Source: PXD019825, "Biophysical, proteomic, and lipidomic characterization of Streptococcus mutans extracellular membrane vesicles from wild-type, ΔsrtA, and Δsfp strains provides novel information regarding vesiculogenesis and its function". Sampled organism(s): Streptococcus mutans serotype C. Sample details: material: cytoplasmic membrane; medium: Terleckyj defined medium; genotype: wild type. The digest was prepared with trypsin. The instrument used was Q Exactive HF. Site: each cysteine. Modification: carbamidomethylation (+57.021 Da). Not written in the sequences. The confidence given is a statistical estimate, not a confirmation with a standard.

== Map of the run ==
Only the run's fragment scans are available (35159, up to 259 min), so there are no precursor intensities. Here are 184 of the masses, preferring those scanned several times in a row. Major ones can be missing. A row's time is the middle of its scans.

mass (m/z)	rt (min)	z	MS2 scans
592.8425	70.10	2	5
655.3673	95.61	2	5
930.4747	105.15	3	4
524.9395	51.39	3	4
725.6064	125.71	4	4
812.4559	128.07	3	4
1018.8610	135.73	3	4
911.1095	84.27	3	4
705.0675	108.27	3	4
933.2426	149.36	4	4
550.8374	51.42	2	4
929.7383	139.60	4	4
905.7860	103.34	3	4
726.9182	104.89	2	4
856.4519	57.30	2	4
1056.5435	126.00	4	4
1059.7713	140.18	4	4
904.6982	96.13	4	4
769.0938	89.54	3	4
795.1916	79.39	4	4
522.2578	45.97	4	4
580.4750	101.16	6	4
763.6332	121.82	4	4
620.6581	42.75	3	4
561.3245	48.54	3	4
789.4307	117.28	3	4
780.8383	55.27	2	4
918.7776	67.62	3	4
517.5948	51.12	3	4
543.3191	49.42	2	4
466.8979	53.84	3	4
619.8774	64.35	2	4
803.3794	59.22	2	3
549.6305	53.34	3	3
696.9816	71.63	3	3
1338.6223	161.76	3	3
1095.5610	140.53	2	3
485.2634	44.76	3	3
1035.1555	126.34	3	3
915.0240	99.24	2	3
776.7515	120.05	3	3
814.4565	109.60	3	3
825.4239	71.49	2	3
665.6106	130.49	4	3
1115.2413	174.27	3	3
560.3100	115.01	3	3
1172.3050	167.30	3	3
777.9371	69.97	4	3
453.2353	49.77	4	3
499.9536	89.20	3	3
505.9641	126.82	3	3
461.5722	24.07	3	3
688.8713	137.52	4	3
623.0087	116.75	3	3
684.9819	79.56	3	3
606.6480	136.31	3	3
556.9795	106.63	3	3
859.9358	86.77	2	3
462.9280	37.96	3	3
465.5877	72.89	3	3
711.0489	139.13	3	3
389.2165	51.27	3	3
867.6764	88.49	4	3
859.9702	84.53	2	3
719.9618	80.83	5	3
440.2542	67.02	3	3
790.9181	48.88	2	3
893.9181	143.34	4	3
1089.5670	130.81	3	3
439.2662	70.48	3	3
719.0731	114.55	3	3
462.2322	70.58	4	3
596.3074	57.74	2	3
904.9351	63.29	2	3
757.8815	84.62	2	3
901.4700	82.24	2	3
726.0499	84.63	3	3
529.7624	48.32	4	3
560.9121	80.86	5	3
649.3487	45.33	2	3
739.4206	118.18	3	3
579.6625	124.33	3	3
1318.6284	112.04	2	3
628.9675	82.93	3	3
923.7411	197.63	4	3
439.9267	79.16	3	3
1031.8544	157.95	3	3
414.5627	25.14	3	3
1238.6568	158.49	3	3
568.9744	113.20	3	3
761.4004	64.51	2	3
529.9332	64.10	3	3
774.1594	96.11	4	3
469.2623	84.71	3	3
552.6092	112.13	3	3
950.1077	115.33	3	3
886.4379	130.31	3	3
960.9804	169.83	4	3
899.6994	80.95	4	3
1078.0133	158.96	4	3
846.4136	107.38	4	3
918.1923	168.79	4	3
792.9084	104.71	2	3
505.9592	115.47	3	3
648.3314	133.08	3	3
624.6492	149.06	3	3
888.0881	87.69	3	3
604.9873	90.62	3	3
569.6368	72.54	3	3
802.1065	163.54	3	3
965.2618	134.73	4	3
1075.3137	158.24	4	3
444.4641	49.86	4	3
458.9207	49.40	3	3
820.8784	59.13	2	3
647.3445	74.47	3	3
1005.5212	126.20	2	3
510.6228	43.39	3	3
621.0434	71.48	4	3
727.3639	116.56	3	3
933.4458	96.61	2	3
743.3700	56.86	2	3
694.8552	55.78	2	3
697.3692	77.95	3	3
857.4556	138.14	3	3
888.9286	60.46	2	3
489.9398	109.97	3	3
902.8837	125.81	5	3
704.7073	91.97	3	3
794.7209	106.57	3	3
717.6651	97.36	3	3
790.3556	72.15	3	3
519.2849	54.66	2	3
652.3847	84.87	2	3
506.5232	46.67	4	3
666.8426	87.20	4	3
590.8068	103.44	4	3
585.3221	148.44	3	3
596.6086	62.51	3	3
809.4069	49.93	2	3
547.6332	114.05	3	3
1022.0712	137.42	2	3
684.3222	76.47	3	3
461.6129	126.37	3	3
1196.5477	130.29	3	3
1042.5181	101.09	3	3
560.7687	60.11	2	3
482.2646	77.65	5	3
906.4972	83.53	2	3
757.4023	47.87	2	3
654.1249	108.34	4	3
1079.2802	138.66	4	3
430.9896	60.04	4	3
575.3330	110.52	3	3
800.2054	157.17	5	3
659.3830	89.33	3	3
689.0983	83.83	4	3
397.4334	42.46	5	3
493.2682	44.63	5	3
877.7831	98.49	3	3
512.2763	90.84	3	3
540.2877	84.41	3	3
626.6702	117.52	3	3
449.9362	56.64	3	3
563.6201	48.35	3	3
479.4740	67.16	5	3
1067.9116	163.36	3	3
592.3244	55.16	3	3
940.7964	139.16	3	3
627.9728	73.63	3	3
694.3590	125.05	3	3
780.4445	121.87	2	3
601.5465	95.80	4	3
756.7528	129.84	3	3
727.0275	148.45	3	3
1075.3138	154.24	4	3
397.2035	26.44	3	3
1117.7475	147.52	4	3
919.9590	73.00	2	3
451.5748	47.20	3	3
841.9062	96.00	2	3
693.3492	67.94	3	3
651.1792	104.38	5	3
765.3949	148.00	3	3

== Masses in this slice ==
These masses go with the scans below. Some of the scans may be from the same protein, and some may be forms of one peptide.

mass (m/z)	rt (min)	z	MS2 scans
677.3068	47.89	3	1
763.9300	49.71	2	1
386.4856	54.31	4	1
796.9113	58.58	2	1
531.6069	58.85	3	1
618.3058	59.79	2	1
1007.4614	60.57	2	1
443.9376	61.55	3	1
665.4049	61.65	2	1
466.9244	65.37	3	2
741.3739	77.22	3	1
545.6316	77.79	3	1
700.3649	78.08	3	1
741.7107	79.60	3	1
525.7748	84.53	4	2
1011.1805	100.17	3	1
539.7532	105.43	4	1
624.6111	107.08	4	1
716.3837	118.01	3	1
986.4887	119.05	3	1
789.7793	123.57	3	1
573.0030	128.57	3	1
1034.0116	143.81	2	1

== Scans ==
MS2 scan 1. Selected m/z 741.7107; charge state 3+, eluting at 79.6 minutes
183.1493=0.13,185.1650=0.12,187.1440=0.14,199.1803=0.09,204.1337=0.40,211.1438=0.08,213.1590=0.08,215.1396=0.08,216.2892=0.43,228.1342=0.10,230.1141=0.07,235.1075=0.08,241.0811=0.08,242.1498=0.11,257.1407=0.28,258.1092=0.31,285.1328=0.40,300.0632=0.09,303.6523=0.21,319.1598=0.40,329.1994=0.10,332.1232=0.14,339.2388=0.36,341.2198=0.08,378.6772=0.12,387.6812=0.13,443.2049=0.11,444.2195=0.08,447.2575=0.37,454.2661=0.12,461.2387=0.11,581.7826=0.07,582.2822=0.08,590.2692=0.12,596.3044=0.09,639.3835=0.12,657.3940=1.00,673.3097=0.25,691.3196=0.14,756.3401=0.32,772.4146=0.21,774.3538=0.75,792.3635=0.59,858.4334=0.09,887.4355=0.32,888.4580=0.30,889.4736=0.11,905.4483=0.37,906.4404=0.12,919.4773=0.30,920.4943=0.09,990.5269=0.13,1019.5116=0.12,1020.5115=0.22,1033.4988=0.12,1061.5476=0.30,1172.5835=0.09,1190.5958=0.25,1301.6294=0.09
Rank 1: HFSAFTTIQEAAFDPIKN[Deamidated]GK 98%
Interpreted peaks: y(2) at 204.13; y(3) at 319.16; y(4) at 447.26; y(6) at 657.39; y(6)^2 at 329.20; y(7) at 772.41; y(8) at 919.48; y(9) at 990.53; y(10) at 1061.55; y(11) at 1190.60; b(2) at 285.13; b(4) at 443.20; b(5) at 590.27; b(6) at 691.32; b(7) at 792.36; b(8) at 905.45; b(9) at 1033.50; b(10)^2 at 581.78; y(11)-H2O at 1172.58; y(12)-NH3 at 1301.63; b(6)-H2O at 673.31; b(7)-H2O at 774.35; b(7)-H2O^2 at 387.68; b(8)-H2O at 887.44; b(8)-H2O^2 at 444.22; a(2) at 257.14; internal-PI-CO at 183.15; internal-TI-CO at 187.14; internal-PI at 211.14; internal-TI at 215.14; internal-QE-CO at 230.11; internal-FS at 235.11; internal-IQ at 242.15; internal-QE at 258.11; internal-PIK at 339.24; internal-DPIK at 454.27; b(10)^2 iso1 at 582.28

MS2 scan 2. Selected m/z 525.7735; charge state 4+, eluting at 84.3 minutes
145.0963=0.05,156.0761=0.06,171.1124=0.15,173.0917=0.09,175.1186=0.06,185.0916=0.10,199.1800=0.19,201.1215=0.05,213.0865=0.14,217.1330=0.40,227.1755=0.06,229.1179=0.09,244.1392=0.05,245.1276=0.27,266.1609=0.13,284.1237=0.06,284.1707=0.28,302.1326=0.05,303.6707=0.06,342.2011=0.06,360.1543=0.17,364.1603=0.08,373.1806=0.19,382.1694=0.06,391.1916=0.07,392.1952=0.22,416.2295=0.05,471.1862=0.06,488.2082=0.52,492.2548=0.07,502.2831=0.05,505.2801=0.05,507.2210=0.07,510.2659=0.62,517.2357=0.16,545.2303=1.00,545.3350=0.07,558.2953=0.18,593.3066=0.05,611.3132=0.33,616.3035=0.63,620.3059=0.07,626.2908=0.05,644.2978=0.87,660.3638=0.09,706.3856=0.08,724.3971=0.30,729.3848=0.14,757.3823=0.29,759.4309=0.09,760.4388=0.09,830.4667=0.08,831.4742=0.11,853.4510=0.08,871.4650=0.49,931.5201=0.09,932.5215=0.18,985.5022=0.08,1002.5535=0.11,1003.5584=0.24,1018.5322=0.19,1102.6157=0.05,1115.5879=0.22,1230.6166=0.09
Rank 1: RSEN[Deamidated]GVIIDPFFLTPEHK 99%
Interpreted peaks: y(2) at 284.17; y(4) at 510.27; y(5) at 611.31; y(6) at 724.40; y(7) at 871.47; y(8) at 1018.53; y(9) at 1115.59; y(9)^2 at 558.30; y(10) at 1230.62; b(2) at 244.14; b(3) at 373.18; b(4) at 488.21; b(5) at 545.23; b(6) at 644.30; b(7) at 757.38; y(2)-H2O at 266.16; y(4)-H2O at 492.25; y(5)-H2O at 593.31; y(6)-H2O at 706.39; b(4)-NH3 at 471.19; b(6)-H2O at 626.29; a(5) at 517.24; a(6) at 616.30; a(7) at 729.38; internal-DP-CO at 185.09; internal-II-CO at 199.18; internal-ID-CO at 201.12; internal-DP at 213.09; internal-PF-CO at 217.13; internal-II at 227.18; internal-ID at 229.12; internal-PF at 245.13; internal-IID at 342.20; internal-DPF at 360.15; internal-PEH at 364.16; internal-PFF at 392.20; internal-PFFL at 505.28; internal-DPFF at 507.22

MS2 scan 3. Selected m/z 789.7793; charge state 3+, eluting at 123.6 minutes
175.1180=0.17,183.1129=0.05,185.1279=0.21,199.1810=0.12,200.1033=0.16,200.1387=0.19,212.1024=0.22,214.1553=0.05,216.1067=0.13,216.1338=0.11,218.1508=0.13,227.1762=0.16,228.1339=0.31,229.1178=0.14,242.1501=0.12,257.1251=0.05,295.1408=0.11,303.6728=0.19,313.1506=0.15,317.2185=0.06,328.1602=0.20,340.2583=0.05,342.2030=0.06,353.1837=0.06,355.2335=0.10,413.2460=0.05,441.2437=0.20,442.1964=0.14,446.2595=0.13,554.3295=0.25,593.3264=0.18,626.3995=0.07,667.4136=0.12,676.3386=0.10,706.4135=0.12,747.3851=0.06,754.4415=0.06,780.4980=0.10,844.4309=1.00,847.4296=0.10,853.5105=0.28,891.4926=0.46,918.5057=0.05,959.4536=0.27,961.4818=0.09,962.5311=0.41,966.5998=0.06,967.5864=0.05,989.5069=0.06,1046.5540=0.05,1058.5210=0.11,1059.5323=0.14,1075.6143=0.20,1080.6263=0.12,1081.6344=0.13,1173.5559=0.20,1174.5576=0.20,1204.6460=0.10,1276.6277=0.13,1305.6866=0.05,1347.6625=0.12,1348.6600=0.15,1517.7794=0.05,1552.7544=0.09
Rank 1: AQQLLILAPNTELAGQIFEVAK 99%
Interpreted peaks: y(2) at 218.15; y(3) at 317.22; y(4) at 446.26; y(5) at 593.33; y(6) at 706.41; y(8) at 891.49; y(9) at 962.53; y(10) at 1075.61; y(11) at 1204.65; b(2) at 200.10; b(3) at 328.16; b(4) at 441.24; b(5) at 554.33; b(6) at 667.41; b(7) at 780.50; y(2)-H2O at 200.14; internal-LAG at 242.15; internal-AGQ at 257.13; internal-PNT-H2O at 295.14; internal-PNT at 313.15; internal-LLI at 340.26; internal-QLL at 355.23; internal-PNTE at 442.20

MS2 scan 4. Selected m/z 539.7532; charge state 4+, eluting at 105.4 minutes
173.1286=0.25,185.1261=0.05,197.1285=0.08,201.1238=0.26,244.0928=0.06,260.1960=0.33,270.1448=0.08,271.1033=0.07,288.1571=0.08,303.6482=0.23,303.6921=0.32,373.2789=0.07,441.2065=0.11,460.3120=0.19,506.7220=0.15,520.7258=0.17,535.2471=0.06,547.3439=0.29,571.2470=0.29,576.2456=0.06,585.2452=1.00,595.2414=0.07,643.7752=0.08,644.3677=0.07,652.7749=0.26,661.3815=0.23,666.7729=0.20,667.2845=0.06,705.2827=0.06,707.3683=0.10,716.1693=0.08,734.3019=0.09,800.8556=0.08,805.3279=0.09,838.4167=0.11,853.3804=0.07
Rank 1: none found

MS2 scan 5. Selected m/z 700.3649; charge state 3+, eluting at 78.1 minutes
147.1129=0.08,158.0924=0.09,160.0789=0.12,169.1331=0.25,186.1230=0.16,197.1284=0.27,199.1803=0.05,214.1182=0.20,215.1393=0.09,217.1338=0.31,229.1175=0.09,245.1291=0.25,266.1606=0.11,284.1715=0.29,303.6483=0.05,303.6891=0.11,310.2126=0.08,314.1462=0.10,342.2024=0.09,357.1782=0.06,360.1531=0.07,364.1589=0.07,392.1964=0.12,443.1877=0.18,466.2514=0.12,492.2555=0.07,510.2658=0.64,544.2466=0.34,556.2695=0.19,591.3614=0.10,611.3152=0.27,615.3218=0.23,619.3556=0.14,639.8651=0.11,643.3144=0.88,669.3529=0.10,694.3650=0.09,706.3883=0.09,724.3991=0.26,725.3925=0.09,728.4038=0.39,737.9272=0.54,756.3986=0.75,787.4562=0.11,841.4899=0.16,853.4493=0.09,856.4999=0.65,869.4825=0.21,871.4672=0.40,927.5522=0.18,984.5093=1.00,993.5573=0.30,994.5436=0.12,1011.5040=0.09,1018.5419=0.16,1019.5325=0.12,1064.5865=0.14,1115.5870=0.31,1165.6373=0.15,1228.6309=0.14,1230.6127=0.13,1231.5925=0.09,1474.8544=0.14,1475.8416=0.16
Compared with scan 2, this peptide measures about 0.99 Da lighter. The peaks in common include scan 2's y(2), y(4), y(5), y(6), y(7), y(8), y(9) and y(10). Moved by the same mass: scan 2's b(5) to 544.25, b(6) to 643.31, b(7) to 756.40.
Rank 1: RSENGVIIDPFFLTPEHK 90%
Interpreted peaks: y(1) at 147.11; y(2) at 284.17; y(4) at 510.27; y(5) at 611.32; y(6) at 724.40; y(7) at 871.47; y(8) at 1018.54; y(9) at 1115.59; y(10) at 1230.61; b(5) at 544.25; b(6) at 643.31; b(7) at 756.40; b(8) at 869.48; b(9) at 984.51; b(11) at 1228.63; y(2)-H2O at 266.16; y(4)-H2O at 492.26; y(6)-H2O at 706.39; y(7)-H2O at 853.45; a(6) at 615.32; a(7) at 728.40; a(8) at 841.49; parent-H2O^3 at 694.37; internal-LT-H2O at 197.13; internal-LT at 215.14; internal-PF-CO at 217.13; internal-ID at 229.12; internal-PF at 245.13; internal-IID at 342.20; internal-DPF at 360.15; internal-PEH at 364.16; internal-PFF at 392.20
Further peaks fit a co-eluting peptide: NAQEILENVNVVPVLTAHPTQVQRK/4 at m/z 700.14, with b(3) at 314.15; b(4) at 443.19; b(5) at 556.27; b(6) at 669.35; y(7) at 856.50; y(8) at 993.56; b(9) at 1011.50; y(10) at 1165.64; y(13) at 1474.85

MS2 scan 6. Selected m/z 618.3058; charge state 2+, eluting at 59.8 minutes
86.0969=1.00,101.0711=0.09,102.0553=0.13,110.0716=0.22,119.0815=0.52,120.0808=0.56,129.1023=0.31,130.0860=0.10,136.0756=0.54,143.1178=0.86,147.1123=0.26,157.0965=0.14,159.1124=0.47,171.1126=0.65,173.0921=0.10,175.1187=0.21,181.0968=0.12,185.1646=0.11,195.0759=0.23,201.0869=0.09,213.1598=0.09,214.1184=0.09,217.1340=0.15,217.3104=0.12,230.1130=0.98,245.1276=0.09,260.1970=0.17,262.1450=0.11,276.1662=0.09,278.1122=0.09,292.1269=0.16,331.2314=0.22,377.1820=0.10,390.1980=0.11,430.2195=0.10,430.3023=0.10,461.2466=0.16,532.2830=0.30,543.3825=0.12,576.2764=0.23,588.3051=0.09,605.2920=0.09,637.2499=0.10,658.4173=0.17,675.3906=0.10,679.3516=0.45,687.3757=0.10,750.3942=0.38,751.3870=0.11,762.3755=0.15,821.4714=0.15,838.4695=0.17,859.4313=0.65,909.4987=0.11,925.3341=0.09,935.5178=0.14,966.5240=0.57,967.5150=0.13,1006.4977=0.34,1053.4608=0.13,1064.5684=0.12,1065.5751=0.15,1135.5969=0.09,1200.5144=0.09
Rank 1: TQFPSVWQDK 99%
Interpreted peaks: y(1) at 147.11; y(3) at 390.20; y(4) at 576.28; y(6) at 762.38; y(7) at 859.43; y(7)^2 at 430.22; y(8) at 1006.50; b(2) at 230.11; b(3) at 377.18; y(1)-H2O at 129.10; y(1)-NH3 at 130.09; immonium Q at 101.07; immonium F at 120.08

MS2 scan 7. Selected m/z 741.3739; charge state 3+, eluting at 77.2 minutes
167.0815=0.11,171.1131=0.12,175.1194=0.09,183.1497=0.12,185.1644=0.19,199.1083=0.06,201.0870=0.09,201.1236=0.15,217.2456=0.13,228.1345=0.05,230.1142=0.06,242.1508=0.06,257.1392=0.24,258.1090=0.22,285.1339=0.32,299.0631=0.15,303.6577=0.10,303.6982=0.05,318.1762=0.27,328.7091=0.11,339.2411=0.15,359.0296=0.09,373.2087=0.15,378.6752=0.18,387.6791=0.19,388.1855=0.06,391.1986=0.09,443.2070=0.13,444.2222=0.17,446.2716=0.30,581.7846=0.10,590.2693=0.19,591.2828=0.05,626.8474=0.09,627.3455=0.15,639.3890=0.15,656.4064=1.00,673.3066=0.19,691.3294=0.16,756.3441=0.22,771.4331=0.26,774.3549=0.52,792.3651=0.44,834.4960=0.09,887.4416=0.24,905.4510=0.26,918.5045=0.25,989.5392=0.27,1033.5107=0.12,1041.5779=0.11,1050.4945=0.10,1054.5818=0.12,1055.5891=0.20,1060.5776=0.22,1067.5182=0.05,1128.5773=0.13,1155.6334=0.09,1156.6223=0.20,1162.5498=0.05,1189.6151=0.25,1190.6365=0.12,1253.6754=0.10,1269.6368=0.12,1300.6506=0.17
Against scan 1, the neutral mass is about 1.01 Da lighter. Recurring here: that scan's b(2), b(4), b(5), b(7), b(8), b(9) and b(10)^2. Shifted by that mass: scan 1's y(9) to 989.54.
Rank 1: HFSAFTTIQEAAFDPIKNGK 90%
Interpreted peaks: y(3) at 318.18; y(4) at 446.27; y(6) at 656.41; y(6)^2 at 328.71; y(7) at 771.43; y(8) at 918.50; y(9) at 989.54; y(10) at 1060.58; y(11) at 1189.62; b(2) at 285.13; b(4) at 443.21; b(5) at 590.27; b(7) at 792.37; b(8) at 905.45; b(9) at 1033.51; b(10) at 1162.55; b(10)^2 at 581.78; y(6)-NH3 at 639.39; y(12)-NH3 at 1300.65; b(6)-H2O at 673.31; b(7)-H2O at 774.35; b(7)-H2O^2 at 387.68; b(8)-H2O at 887.44; b(8)-H2O^2 at 444.22; a(2) at 257.14; internal-EA at 201.09; internal-QE-CO at 230.11; internal-IQ at 242.15; internal-QE at 258.11; internal-PIK at 339.24

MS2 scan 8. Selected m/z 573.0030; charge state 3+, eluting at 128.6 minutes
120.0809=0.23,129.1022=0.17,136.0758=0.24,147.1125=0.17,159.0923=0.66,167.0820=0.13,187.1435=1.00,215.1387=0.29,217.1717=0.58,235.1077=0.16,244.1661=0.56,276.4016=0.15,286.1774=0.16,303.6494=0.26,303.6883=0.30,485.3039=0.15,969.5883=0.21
Rank 1: TLAYLWPSLLTLTPK 90%
Interpreted peaks: y(1) at 147.11; y(2) at 244.17; y(9) at 969.59; y(9)^2 at 485.30; b(2) at 215.14; b(3) at 286.18; y(1)-H2O at 129.10; a(2) at 187.14; internal-AY at 235.11; immonium Y at 136.08; immonium W at 159.09

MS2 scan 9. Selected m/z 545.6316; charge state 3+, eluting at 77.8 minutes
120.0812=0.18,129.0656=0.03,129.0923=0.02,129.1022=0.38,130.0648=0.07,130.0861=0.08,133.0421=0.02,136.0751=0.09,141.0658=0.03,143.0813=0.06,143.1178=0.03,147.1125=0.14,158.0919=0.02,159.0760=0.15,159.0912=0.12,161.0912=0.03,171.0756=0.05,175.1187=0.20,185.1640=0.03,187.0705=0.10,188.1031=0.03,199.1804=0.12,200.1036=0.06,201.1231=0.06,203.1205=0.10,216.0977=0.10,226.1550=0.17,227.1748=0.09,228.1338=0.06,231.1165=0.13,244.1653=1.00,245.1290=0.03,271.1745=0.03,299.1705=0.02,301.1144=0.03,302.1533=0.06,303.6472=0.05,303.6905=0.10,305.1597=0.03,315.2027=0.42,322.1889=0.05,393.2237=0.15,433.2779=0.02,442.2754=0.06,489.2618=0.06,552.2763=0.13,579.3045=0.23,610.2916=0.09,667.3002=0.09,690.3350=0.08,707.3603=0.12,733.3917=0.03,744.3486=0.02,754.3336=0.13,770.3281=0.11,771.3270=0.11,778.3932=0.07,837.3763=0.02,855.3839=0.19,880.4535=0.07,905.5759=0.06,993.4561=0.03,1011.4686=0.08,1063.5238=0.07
Rank 1: LLVAGAVGVTSDTFER 90%
Interpreted peaks: y(1) at 175.12; y(4) at 552.28; y(5) at 667.30; y(6) at 754.33; y(7) at 855.38; y(9) at 1011.47; b(2) at 227.17; y(1)-NH3 at 158.09; y(7)-H2O at 837.38; y(9)-H2O at 993.46; a(2) at 199.18; immonium F at 120.08
Further peaks fit a co-eluting peptide: NTDIKGDIAQWAFR/3 at m/z 545.61, with b(2) at 216.10; y(2) at 322.19; y(3) at 393.22; y(4) at 579.30; y(5) at 707.36; b(7) at 744.35; y(6) at 778.39; y(9) at 1063.52

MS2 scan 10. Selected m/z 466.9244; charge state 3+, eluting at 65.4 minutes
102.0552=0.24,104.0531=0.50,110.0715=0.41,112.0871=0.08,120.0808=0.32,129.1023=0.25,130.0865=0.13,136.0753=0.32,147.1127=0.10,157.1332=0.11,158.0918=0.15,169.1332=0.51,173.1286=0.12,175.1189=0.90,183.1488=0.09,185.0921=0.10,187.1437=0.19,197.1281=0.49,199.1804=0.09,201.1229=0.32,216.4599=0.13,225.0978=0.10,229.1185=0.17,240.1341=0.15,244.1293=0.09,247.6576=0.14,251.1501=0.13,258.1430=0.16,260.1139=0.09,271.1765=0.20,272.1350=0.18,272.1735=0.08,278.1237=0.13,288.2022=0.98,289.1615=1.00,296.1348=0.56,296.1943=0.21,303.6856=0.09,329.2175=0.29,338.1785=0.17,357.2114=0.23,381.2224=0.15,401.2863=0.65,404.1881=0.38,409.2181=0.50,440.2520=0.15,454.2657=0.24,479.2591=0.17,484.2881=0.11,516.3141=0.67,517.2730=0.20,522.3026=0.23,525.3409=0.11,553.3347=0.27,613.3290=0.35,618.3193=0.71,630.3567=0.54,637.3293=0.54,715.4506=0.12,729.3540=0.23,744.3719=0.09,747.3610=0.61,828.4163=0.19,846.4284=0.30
Rank 1: ISGVPVVETLDNR 99%
Interpreted peaks: y(1) at 175.12; y(2) at 289.16; y(3) at 404.19; y(4) at 517.27; y(5) at 618.32; y(6) at 747.36; y(7) at 846.43; b(2) at 201.12; b(3) at 258.14; b(4) at 357.21; b(5) at 454.27; b(6) at 553.33; y(1)-NH3 at 158.09; y(2)-NH3 at 272.14; y(6)-H2O at 729.35; y(7)-H2O at 828.42; b(3)-H2O at 240.13; a(2) at 173.13; a(4) at 329.22; a(6) at 525.34; internal-SGV at 244.13; internal-VPV at 296.19; immonium E at 102.06; immonium R-NH3 at 112.09

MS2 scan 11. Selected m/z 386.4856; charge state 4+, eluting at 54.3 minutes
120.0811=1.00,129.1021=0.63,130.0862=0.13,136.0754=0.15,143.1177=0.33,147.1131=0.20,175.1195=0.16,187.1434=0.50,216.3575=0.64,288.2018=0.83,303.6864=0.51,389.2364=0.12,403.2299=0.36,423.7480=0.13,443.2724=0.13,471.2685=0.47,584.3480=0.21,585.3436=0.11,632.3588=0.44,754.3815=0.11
Rank 1: GRLSGLITIKDIEK 90%
Interpreted peaks: y(1) at 147.11; y(3) at 389.24; y(5) at 632.36; y(7)^2 at 423.75; b(5) at 471.27; b(6) at 584.35; y(1)-H2O at 129.10; y(1)-NH3 at 130.09; a(5) at 443.27

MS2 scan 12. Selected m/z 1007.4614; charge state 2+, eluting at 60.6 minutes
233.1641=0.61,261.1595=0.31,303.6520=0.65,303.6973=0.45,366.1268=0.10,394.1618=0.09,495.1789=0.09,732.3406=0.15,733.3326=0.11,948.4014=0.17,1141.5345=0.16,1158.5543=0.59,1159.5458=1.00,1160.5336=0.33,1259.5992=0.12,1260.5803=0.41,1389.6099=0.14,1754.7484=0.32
Rank 1: FISDYETPISEHMTSEK 90%
Interpreted peaks: y(6) at 732.34; y(8) at 948.40; y(10) at 1158.55; y(11) at 1259.60; b(2) at 261.16; y(10)-NH3 at 1141.53; a(2) at 233.16; internal-YET at 394.16

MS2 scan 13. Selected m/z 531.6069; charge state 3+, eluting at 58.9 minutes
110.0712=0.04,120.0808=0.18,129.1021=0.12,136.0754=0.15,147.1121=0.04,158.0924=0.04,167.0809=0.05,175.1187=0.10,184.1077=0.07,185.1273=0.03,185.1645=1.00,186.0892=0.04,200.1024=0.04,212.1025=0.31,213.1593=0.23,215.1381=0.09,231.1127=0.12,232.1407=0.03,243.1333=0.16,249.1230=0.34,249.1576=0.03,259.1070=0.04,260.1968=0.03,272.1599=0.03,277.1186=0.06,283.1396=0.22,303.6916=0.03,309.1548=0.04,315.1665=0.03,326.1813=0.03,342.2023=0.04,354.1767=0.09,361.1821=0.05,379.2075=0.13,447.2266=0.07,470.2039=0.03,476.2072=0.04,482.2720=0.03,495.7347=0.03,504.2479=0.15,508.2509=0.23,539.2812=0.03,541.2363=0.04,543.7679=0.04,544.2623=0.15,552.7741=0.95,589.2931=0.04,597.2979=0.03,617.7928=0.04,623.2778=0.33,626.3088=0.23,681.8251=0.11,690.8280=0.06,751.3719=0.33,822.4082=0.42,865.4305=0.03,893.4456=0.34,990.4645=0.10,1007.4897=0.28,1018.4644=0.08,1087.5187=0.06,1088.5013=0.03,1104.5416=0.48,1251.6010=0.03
Rank 1: VIEFPNAAKDEFGR 99%
Interpreted peaks: y(1) at 175.12; y(2) at 232.14; y(3) at 379.21; y(4) at 508.25; y(5) at 623.28; y(6) at 751.37; y(7) at 822.41; y(8) at 893.45; y(8)^2 at 447.23; y(9) at 1007.49; y(9)^2 at 504.25; y(10) at 1104.54; y(10)^2 at 552.77; y(11) at 1251.60; y(11)^2 at 626.31; y(12)^2 at 690.83; b(2) at 213.16; b(3) at 342.20; y(1)-NH3 at 158.09; y(9)-NH3 at 990.46; y(9)-NH3^2 at 495.73; y(10)-NH3 at 1087.52; y(10)-H2O^2 at 543.77; y(10)-NH3^2 at 544.26; y(11)-NH3^2 at 617.79; y(12)-H2O^2 at 681.83; a(2) at 185.16; internal-PN-CO at 184.11; internal-PN at 212.10; internal-IE-CO at 215.14; internal-IE at 243.13; internal-EF-CO at 249.12; internal-EF-H2O at 259.11; internal-EF at 277.12; internal-PNA at 283.14; internal-AKD at 315.17; internal-PNAA at 354.18; internal-PNAAK at 482.27; internal-PNAAKD at 597.30; immonium F at 120.08

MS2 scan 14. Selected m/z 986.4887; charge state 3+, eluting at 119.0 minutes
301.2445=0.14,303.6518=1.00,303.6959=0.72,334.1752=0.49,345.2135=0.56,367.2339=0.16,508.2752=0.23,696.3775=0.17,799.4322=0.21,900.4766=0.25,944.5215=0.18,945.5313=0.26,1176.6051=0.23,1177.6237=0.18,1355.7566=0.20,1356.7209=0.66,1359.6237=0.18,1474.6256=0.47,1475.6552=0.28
Rank 1: no peptide assigned

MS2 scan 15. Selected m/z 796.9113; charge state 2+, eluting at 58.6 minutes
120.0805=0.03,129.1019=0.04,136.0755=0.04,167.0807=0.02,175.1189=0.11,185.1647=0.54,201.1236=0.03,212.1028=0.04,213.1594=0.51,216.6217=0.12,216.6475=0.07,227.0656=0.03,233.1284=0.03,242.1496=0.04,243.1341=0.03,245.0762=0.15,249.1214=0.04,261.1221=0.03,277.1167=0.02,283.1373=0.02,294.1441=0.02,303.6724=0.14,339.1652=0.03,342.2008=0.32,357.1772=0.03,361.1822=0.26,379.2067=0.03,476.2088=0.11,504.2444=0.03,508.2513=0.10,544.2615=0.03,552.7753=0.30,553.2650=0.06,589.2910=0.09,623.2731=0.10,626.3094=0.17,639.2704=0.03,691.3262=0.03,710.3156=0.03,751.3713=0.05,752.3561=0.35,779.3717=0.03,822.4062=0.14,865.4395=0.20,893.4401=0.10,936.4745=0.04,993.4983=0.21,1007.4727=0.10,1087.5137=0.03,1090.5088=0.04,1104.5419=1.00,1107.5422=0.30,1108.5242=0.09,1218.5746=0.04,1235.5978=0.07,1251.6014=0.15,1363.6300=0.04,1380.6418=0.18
Same neutral mass as scan 13, in a different charge state and at about the same time. The peaks in common include scan 13's y(7), y(8), y(9), y(9)^2, y(10), y(10)^2, y(11) and y(11)^2.
Rank 1: VIEFPNAAKDEFGR 90%
Interpreted peaks: y(1) at 175.12; y(3) at 379.21; y(4) at 508.25; y(5) at 623.27; y(6) at 751.37; y(7) at 822.41; y(8) at 893.44; y(9) at 1007.47; y(9)^2 at 504.24; y(10) at 1104.54; y(10)^2 at 552.78; y(11) at 1251.60; y(11)^2 at 626.31; y(12) at 1380.64; b(2) at 213.16; b(3) at 342.20; y(10)-NH3 at 1087.51; y(10)-NH3^2 at 544.26; y(12)-NH3 at 1363.63; a(2) at 185.16; internal-PN at 212.10; internal-DE-H2O at 227.07; internal-IE at 243.13; internal-DE at 245.08; internal-EF-CO at 249.12; internal-EF at 277.12; internal-PNA at 283.14; immonium F at 120.08

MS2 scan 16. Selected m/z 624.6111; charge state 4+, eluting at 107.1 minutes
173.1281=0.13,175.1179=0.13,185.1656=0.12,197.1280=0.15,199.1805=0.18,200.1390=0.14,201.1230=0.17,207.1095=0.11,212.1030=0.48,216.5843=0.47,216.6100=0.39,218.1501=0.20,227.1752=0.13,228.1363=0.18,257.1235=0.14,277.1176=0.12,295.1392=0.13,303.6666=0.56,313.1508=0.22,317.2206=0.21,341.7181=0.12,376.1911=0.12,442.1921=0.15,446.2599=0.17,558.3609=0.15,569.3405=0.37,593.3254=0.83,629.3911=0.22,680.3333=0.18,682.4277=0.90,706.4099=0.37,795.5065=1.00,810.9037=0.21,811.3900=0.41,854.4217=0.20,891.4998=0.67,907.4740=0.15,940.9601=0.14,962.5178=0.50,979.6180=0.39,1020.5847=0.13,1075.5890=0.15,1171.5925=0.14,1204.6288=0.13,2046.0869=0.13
Against scan 3, the neutral mass is about 128.10 Da heavier. Recurring here: scan 3's y(2), y(3), y(4), y(5), y(6), y(8) and y(9). Moved by the same mass: scan 3's b(4) to 569.34 (b(5) here), b(5) to 682.43 (b(6) here), b(6) to 795.51 (b(7) here).
Rank 1: KAQQLLILAPNTELAGQIFEVAK 99%
Interpreted peaks: y(2) at 218.15; y(3) at 317.22; y(4) at 446.26; y(5) at 593.33; y(6) at 706.41; y(8) at 891.50; y(9) at 962.52; y(19)^2 at 1020.58; b(2) at 200.14; b(5) at 569.34; b(6) at 682.43; b(6)^2 at 341.72; b(7) at 795.51; b(9) at 979.62; y(2)-NH3 at 201.12; internal-LL-CO at 199.18; internal-PN at 212.10; internal-LL at 227.18; internal-QQ at 257.12; internal-FE at 277.12; internal-PNT-H2O at 295.14; internal-PNT at 313.15; internal-PNTE at 442.19

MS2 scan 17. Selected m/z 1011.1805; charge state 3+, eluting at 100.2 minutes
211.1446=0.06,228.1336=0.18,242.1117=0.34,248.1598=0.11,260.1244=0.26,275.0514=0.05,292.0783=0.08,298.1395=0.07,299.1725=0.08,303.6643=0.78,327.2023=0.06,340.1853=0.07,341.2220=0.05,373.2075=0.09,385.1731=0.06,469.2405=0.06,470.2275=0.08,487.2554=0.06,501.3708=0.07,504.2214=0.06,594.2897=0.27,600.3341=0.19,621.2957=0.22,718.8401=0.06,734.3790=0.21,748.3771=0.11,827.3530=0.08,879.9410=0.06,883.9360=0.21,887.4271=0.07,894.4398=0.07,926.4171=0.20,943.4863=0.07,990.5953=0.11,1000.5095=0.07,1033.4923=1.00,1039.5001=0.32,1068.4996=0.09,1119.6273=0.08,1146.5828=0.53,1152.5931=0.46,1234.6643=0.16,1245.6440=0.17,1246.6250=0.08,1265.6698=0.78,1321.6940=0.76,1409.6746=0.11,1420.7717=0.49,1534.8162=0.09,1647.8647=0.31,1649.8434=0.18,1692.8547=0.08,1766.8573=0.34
Rank 1: KGYTFDDVLLIPAESHVLPNEVSMQTK 90%
Interpreted peaks: y(2) at 248.16; y(5) at 594.29; y(9) at 1033.49; y(10) at 1146.58; y(11) at 1245.64; y(16) at 1766.86; y(16)^2 at 883.94; b(7) at 827.35; b(8) at 926.42; b(9) at 1039.50; b(10) at 1152.59; b(11) at 1265.67; b(15) at 1649.84; b(17)^2 at 943.49; internal-IP at 211.14; internal-PAE at 298.14; internal-PAESHV at 621.30

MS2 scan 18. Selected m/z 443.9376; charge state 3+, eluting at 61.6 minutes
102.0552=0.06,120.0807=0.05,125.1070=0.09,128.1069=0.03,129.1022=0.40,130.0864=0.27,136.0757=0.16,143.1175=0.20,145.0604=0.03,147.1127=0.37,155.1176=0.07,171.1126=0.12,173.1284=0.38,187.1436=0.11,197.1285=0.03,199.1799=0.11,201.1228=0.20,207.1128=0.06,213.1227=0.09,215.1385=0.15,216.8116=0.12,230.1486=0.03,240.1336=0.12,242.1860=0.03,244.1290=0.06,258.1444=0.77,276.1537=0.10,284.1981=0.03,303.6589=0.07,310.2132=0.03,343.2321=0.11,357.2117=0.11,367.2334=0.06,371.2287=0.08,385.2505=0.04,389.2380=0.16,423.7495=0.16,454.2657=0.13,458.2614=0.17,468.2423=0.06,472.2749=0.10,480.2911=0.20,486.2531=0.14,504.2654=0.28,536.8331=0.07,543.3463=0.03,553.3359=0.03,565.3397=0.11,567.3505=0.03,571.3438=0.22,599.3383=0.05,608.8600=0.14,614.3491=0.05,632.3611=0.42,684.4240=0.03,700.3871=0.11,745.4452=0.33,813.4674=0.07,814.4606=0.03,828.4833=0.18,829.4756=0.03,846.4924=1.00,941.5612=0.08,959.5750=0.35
Compared with scan 11, the neutral mass is about 213.12 Da lighter. The peaks in common include scan 11's y(1), y(3), y(5) and y(7)^2. Shifted by that mass: scan 11's b(5) to 258.14 (b(3) here), b(6) to 371.23 (b(4) here).
Rank 1: LSGLITIKDIEK 99%
Interpreted peaks: y(1) at 147.11; y(2) at 276.15; y(3) at 389.24; y(4) at 504.27; y(5) at 632.36; y(6) at 745.45; y(7) at 846.49; y(7)^2 at 423.75; y(8) at 959.58; y(8)^2 at 480.29; y(9)^2 at 536.83; y(10)^2 at 565.34; y(11)^2 at 608.86; b(2) at 201.12; b(3) at 258.14; b(4) at 371.23; b(9) at 941.56; y(1)-H2O at 129.10; y(1)-NH3 at 130.09; y(4)-H2O at 486.25; y(5)-H2O at 614.35; y(7)-H2O at 828.48; b(3)-H2O at 240.13; b(6)-H2O at 567.35; a(2) at 173.13; a(3) at 230.15; a(4) at 343.23; internal-GL-CO at 143.12; internal-SG at 145.06; internal-GL at 171.11; internal-IT-CO at 187.14; internal-IT-H2O at 197.13; internal-IT at 215.14; internal-IK at 242.19; internal-KD at 244.13; internal-GLI at 284.20; internal-IKD at 357.21; internal-TIKD at 458.26; immonium E at 102.06

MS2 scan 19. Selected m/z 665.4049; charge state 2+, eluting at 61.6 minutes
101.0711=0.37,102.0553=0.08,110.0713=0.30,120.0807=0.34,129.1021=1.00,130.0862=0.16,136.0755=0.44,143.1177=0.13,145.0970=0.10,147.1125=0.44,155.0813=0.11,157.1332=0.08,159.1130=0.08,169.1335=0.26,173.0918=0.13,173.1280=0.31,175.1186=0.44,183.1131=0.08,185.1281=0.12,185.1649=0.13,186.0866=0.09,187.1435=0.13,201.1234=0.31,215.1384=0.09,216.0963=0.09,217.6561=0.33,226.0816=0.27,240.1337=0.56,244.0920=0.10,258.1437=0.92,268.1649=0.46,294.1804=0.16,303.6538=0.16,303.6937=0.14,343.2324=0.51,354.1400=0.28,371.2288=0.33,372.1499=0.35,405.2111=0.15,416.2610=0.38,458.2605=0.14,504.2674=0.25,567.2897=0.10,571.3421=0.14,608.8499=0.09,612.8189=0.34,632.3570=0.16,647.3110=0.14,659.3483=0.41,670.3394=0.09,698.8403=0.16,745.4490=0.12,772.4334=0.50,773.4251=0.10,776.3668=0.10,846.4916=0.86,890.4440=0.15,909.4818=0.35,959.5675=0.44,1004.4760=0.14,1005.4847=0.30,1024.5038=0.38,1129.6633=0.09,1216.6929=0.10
Same neutral mass as scan 18, in a different charge state and at about the same time. The peaks in common include that scan's b(4), y(1), y(4), y(5), y(6), y(7), y(8) and y(11)^2.
Rank 1: LSGLITIKDIEK 99%
Interpreted peaks: y(1) at 147.11; y(4) at 504.27; y(5) at 632.36; y(6) at 745.45; y(7) at 846.49; y(8) at 959.57; y(10) at 1129.66; y(11) at 1216.69; y(11)^2 at 608.85; b(2) at 201.12; b(3) at 258.14; b(4) at 371.23; y(1)-H2O at 129.10; y(1)-NH3 at 130.09; b(2)-H2O at 183.11; b(3)-H2O at 240.13; a(2) at 173.13; a(4) at 343.23; internal-TIKD at 458.26; immonium E at 102.06

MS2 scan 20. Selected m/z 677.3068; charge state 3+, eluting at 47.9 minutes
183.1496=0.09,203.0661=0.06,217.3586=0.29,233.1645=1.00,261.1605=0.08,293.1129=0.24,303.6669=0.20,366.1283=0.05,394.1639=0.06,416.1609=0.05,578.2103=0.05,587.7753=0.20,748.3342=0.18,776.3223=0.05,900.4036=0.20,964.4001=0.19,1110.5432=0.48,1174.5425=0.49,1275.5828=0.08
Against scan 12, this peptide measures about 15.99 Da heavier. The peaks in common include scan 12's b(2). Moved by the same mass: that scan's y(6) to 748.33, y(8) to 964.40, y(10) to 1174.54, y(11) to 1275.58.
Rank 1: FISDYETPISEHM[Oxidation]TSEK 90%
Interpreted peaks: y(6) at 748.33; y(8) at 964.40; y(10) at 1174.54; y(10)^2 at 587.78; y(11) at 1275.58; b(2) at 261.16; y(8)-CH4SO at 900.40; y(10)-CH4SO at 1110.54; a(2) at 233.16; internal-SD at 203.07; internal-YE at 293.11; internal-SDY at 366.13; internal-YET at 394.16

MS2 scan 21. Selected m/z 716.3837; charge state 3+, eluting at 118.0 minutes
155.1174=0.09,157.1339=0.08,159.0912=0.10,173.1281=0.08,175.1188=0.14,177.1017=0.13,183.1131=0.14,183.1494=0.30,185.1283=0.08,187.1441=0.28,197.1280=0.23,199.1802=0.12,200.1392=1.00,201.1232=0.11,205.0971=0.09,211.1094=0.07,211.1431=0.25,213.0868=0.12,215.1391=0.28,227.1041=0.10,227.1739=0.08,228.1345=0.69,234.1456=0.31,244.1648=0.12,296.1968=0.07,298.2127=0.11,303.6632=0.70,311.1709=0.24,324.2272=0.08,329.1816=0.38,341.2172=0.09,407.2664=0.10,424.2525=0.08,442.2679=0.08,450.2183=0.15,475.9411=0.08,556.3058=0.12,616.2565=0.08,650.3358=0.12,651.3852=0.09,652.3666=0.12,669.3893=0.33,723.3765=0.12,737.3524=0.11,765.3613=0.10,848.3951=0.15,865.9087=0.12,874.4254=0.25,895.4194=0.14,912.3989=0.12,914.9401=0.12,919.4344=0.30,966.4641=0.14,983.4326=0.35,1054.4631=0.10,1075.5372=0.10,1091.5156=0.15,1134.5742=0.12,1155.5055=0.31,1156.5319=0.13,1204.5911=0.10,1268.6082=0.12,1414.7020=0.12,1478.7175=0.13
Rank 1: NLTLNIPIITAAM[Oxidation]DTVTDSK 99%
Interpreted peaks: y(2) at 234.15; y(4) at 450.22; y(6) at 650.34; y(7) at 765.36; y(8) at 912.40; y(9) at 983.43; y(10) at 1054.46; y(11) at 1155.51; y(12) at 1268.61; y(14) at 1478.72; b(2) at 228.13; b(3) at 329.18; b(4) at 442.27; b(5) at 556.31; b(6) at 669.39; y(8)-CH4SO at 848.40; y(9)-CH4SO at 919.43; y(11)-CH4SO at 1091.52; b(2)-NH3 at 211.11; b(3)-H2O at 311.17; b(4)-H2O at 424.25; b(6)-H2O at 651.39; b(6)-NH3 at 652.37; a(2) at 200.14; internal-TV-CO at 173.13; internal-TV-H2O at 183.11; internal-IP-CO at 183.15; internal-LT-CO at 187.14; internal-LT-H2O at 197.13; internal-II-CO at 199.18; internal-TV at 201.12; internal-IP at 211.14; internal-LT at 215.14; internal-II at 227.17; internal-IPI at 324.23; internal-LNI at 341.22

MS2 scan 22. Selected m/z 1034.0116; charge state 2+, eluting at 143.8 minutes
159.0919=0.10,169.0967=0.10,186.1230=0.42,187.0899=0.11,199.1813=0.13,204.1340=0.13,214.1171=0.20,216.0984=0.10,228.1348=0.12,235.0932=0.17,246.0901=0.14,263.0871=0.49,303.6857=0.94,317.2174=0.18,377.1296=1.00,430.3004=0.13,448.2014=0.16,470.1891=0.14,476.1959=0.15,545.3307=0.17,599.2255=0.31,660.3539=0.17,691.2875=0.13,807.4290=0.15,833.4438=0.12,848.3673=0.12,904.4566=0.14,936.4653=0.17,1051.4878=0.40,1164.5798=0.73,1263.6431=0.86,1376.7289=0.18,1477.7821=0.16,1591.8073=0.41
Rank 1: MMNVNTIVLDEFDDLLGK 99%
Interpreted peaks: y(2) at 204.13; y(3) at 317.22; y(4) at 430.30; y(5) at 545.33; y(6) at 660.35; y(7) at 807.43; y(8) at 936.47; y(9) at 1051.49; y(10) at 1164.58; y(11) at 1263.64; y(12) at 1376.73; y(13) at 1477.78; y(14) at 1591.81; b(2) at 263.09; b(3) at 377.13; b(4) at 476.20; b(6) at 691.29; y(2)-H2O at 186.12; a(2) at 235.09; a(4) at 448.20; internal-NV at 214.12; internal-NT at 216.10; internal-MN at 246.09

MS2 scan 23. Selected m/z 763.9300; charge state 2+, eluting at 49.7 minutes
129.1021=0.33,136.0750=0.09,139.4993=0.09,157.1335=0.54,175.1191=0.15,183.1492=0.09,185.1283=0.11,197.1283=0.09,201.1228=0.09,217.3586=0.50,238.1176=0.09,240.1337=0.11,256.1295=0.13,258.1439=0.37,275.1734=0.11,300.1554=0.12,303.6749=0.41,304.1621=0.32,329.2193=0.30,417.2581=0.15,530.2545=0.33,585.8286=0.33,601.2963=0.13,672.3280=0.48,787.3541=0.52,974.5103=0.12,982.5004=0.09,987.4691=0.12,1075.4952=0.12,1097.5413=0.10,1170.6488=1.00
Against scan 10, the neutral mass is about 128.09 Da heavier. Shared peaks include scan 10's b(2) and b(3). Moved by the same mass: that scan's y(2) to 417.26 (y(3) here), y(7) to 974.51 (y(8) here).
Rank 1: ISGVPVVETLDNRK 90%
Interpreted peaks: y(3) at 417.26; y(8) at 974.51; y(10) at 1170.65; y(10)^2 at 585.83; b(2) at 201.12; b(3) at 258.14; y(1)-H2O at 129.10; b(3)-H2O at 240.13

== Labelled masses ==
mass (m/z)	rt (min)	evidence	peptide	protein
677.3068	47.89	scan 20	FISDYETPISEHM[Oxidation]TSEK	guaB
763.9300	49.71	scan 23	ISGVPVVETLDNRK	guaB
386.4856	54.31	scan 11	GRLSGLITIKDIEK	guaB
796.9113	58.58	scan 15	VIEFPNAAKDEFGR	guaB
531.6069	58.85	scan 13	VIEFPNAAKDEFGR	guaB
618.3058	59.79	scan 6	TQFPSVWQDK	RNA helicase (Q8DTF9)
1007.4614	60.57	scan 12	FISDYETPISEHMTSEK	guaB
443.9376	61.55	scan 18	LSGLITIKDIEK	guaB
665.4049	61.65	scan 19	LSGLITIKDIEK	guaB
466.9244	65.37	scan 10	ISGVPVVETLDNR	guaB
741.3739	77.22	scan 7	HFSAFTTIQEAAFDPIKNGK	RNA helicase (Q8DTF9)
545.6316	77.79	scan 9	LLVAGAVGVTSDTFER	guaB
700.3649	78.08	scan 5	RSENGVIIDPFFLTPEHK	guaB
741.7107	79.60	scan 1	HFSAFTTIQEAAFDPIKN[Deamidated]GK	RNA helicase (Q8DTF9)
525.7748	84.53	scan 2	RSEN[Deamidated]GVIIDPFFLTPEHK	guaB
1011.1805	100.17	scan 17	KGYTFDDVLLIPAESHVLPNEVSMQTK	guaB
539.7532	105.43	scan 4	unlabelled	-
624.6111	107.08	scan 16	KAQQLLILAPNTELAGQIFEVAK	RNA helicase (Q8DTF9)
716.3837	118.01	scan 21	NLTLNIPIITAAM[Oxidation]DTVTDSK	guaB
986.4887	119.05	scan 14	unlabelled	-
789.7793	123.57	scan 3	AQQLLILAPNTELAGQIFEVAK	RNA helicase (Q8DTF9)
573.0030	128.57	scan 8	TLAYLWPSLLTLTPK	RNA helicase (Q8DTF9)
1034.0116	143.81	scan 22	MMNVNTIVLDEFDDLLGK	RNA helicase (Q8DTF9)

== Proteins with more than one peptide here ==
- Scans 1, 3, 6, 7, 8, 16 and 22: 6 peptides of RNA helicase (SMU_1388, Q8DTF9). These scans cover residues 3-12, 17-36, 49-86 and 137-154 of its 360 residues.
- Scans 2, 5, 9, 10, 11, 12, 13, 15, 17, 18, 19, 20, 21 and 23: 10 peptides of Inosine-5'-monophosphate dehydrogenase (guaB, A0AAX1K1D5). These scans cover residues 11-37, 41-60, 92-109, 122-135, 147-163 and 195-238 of its 493 residues.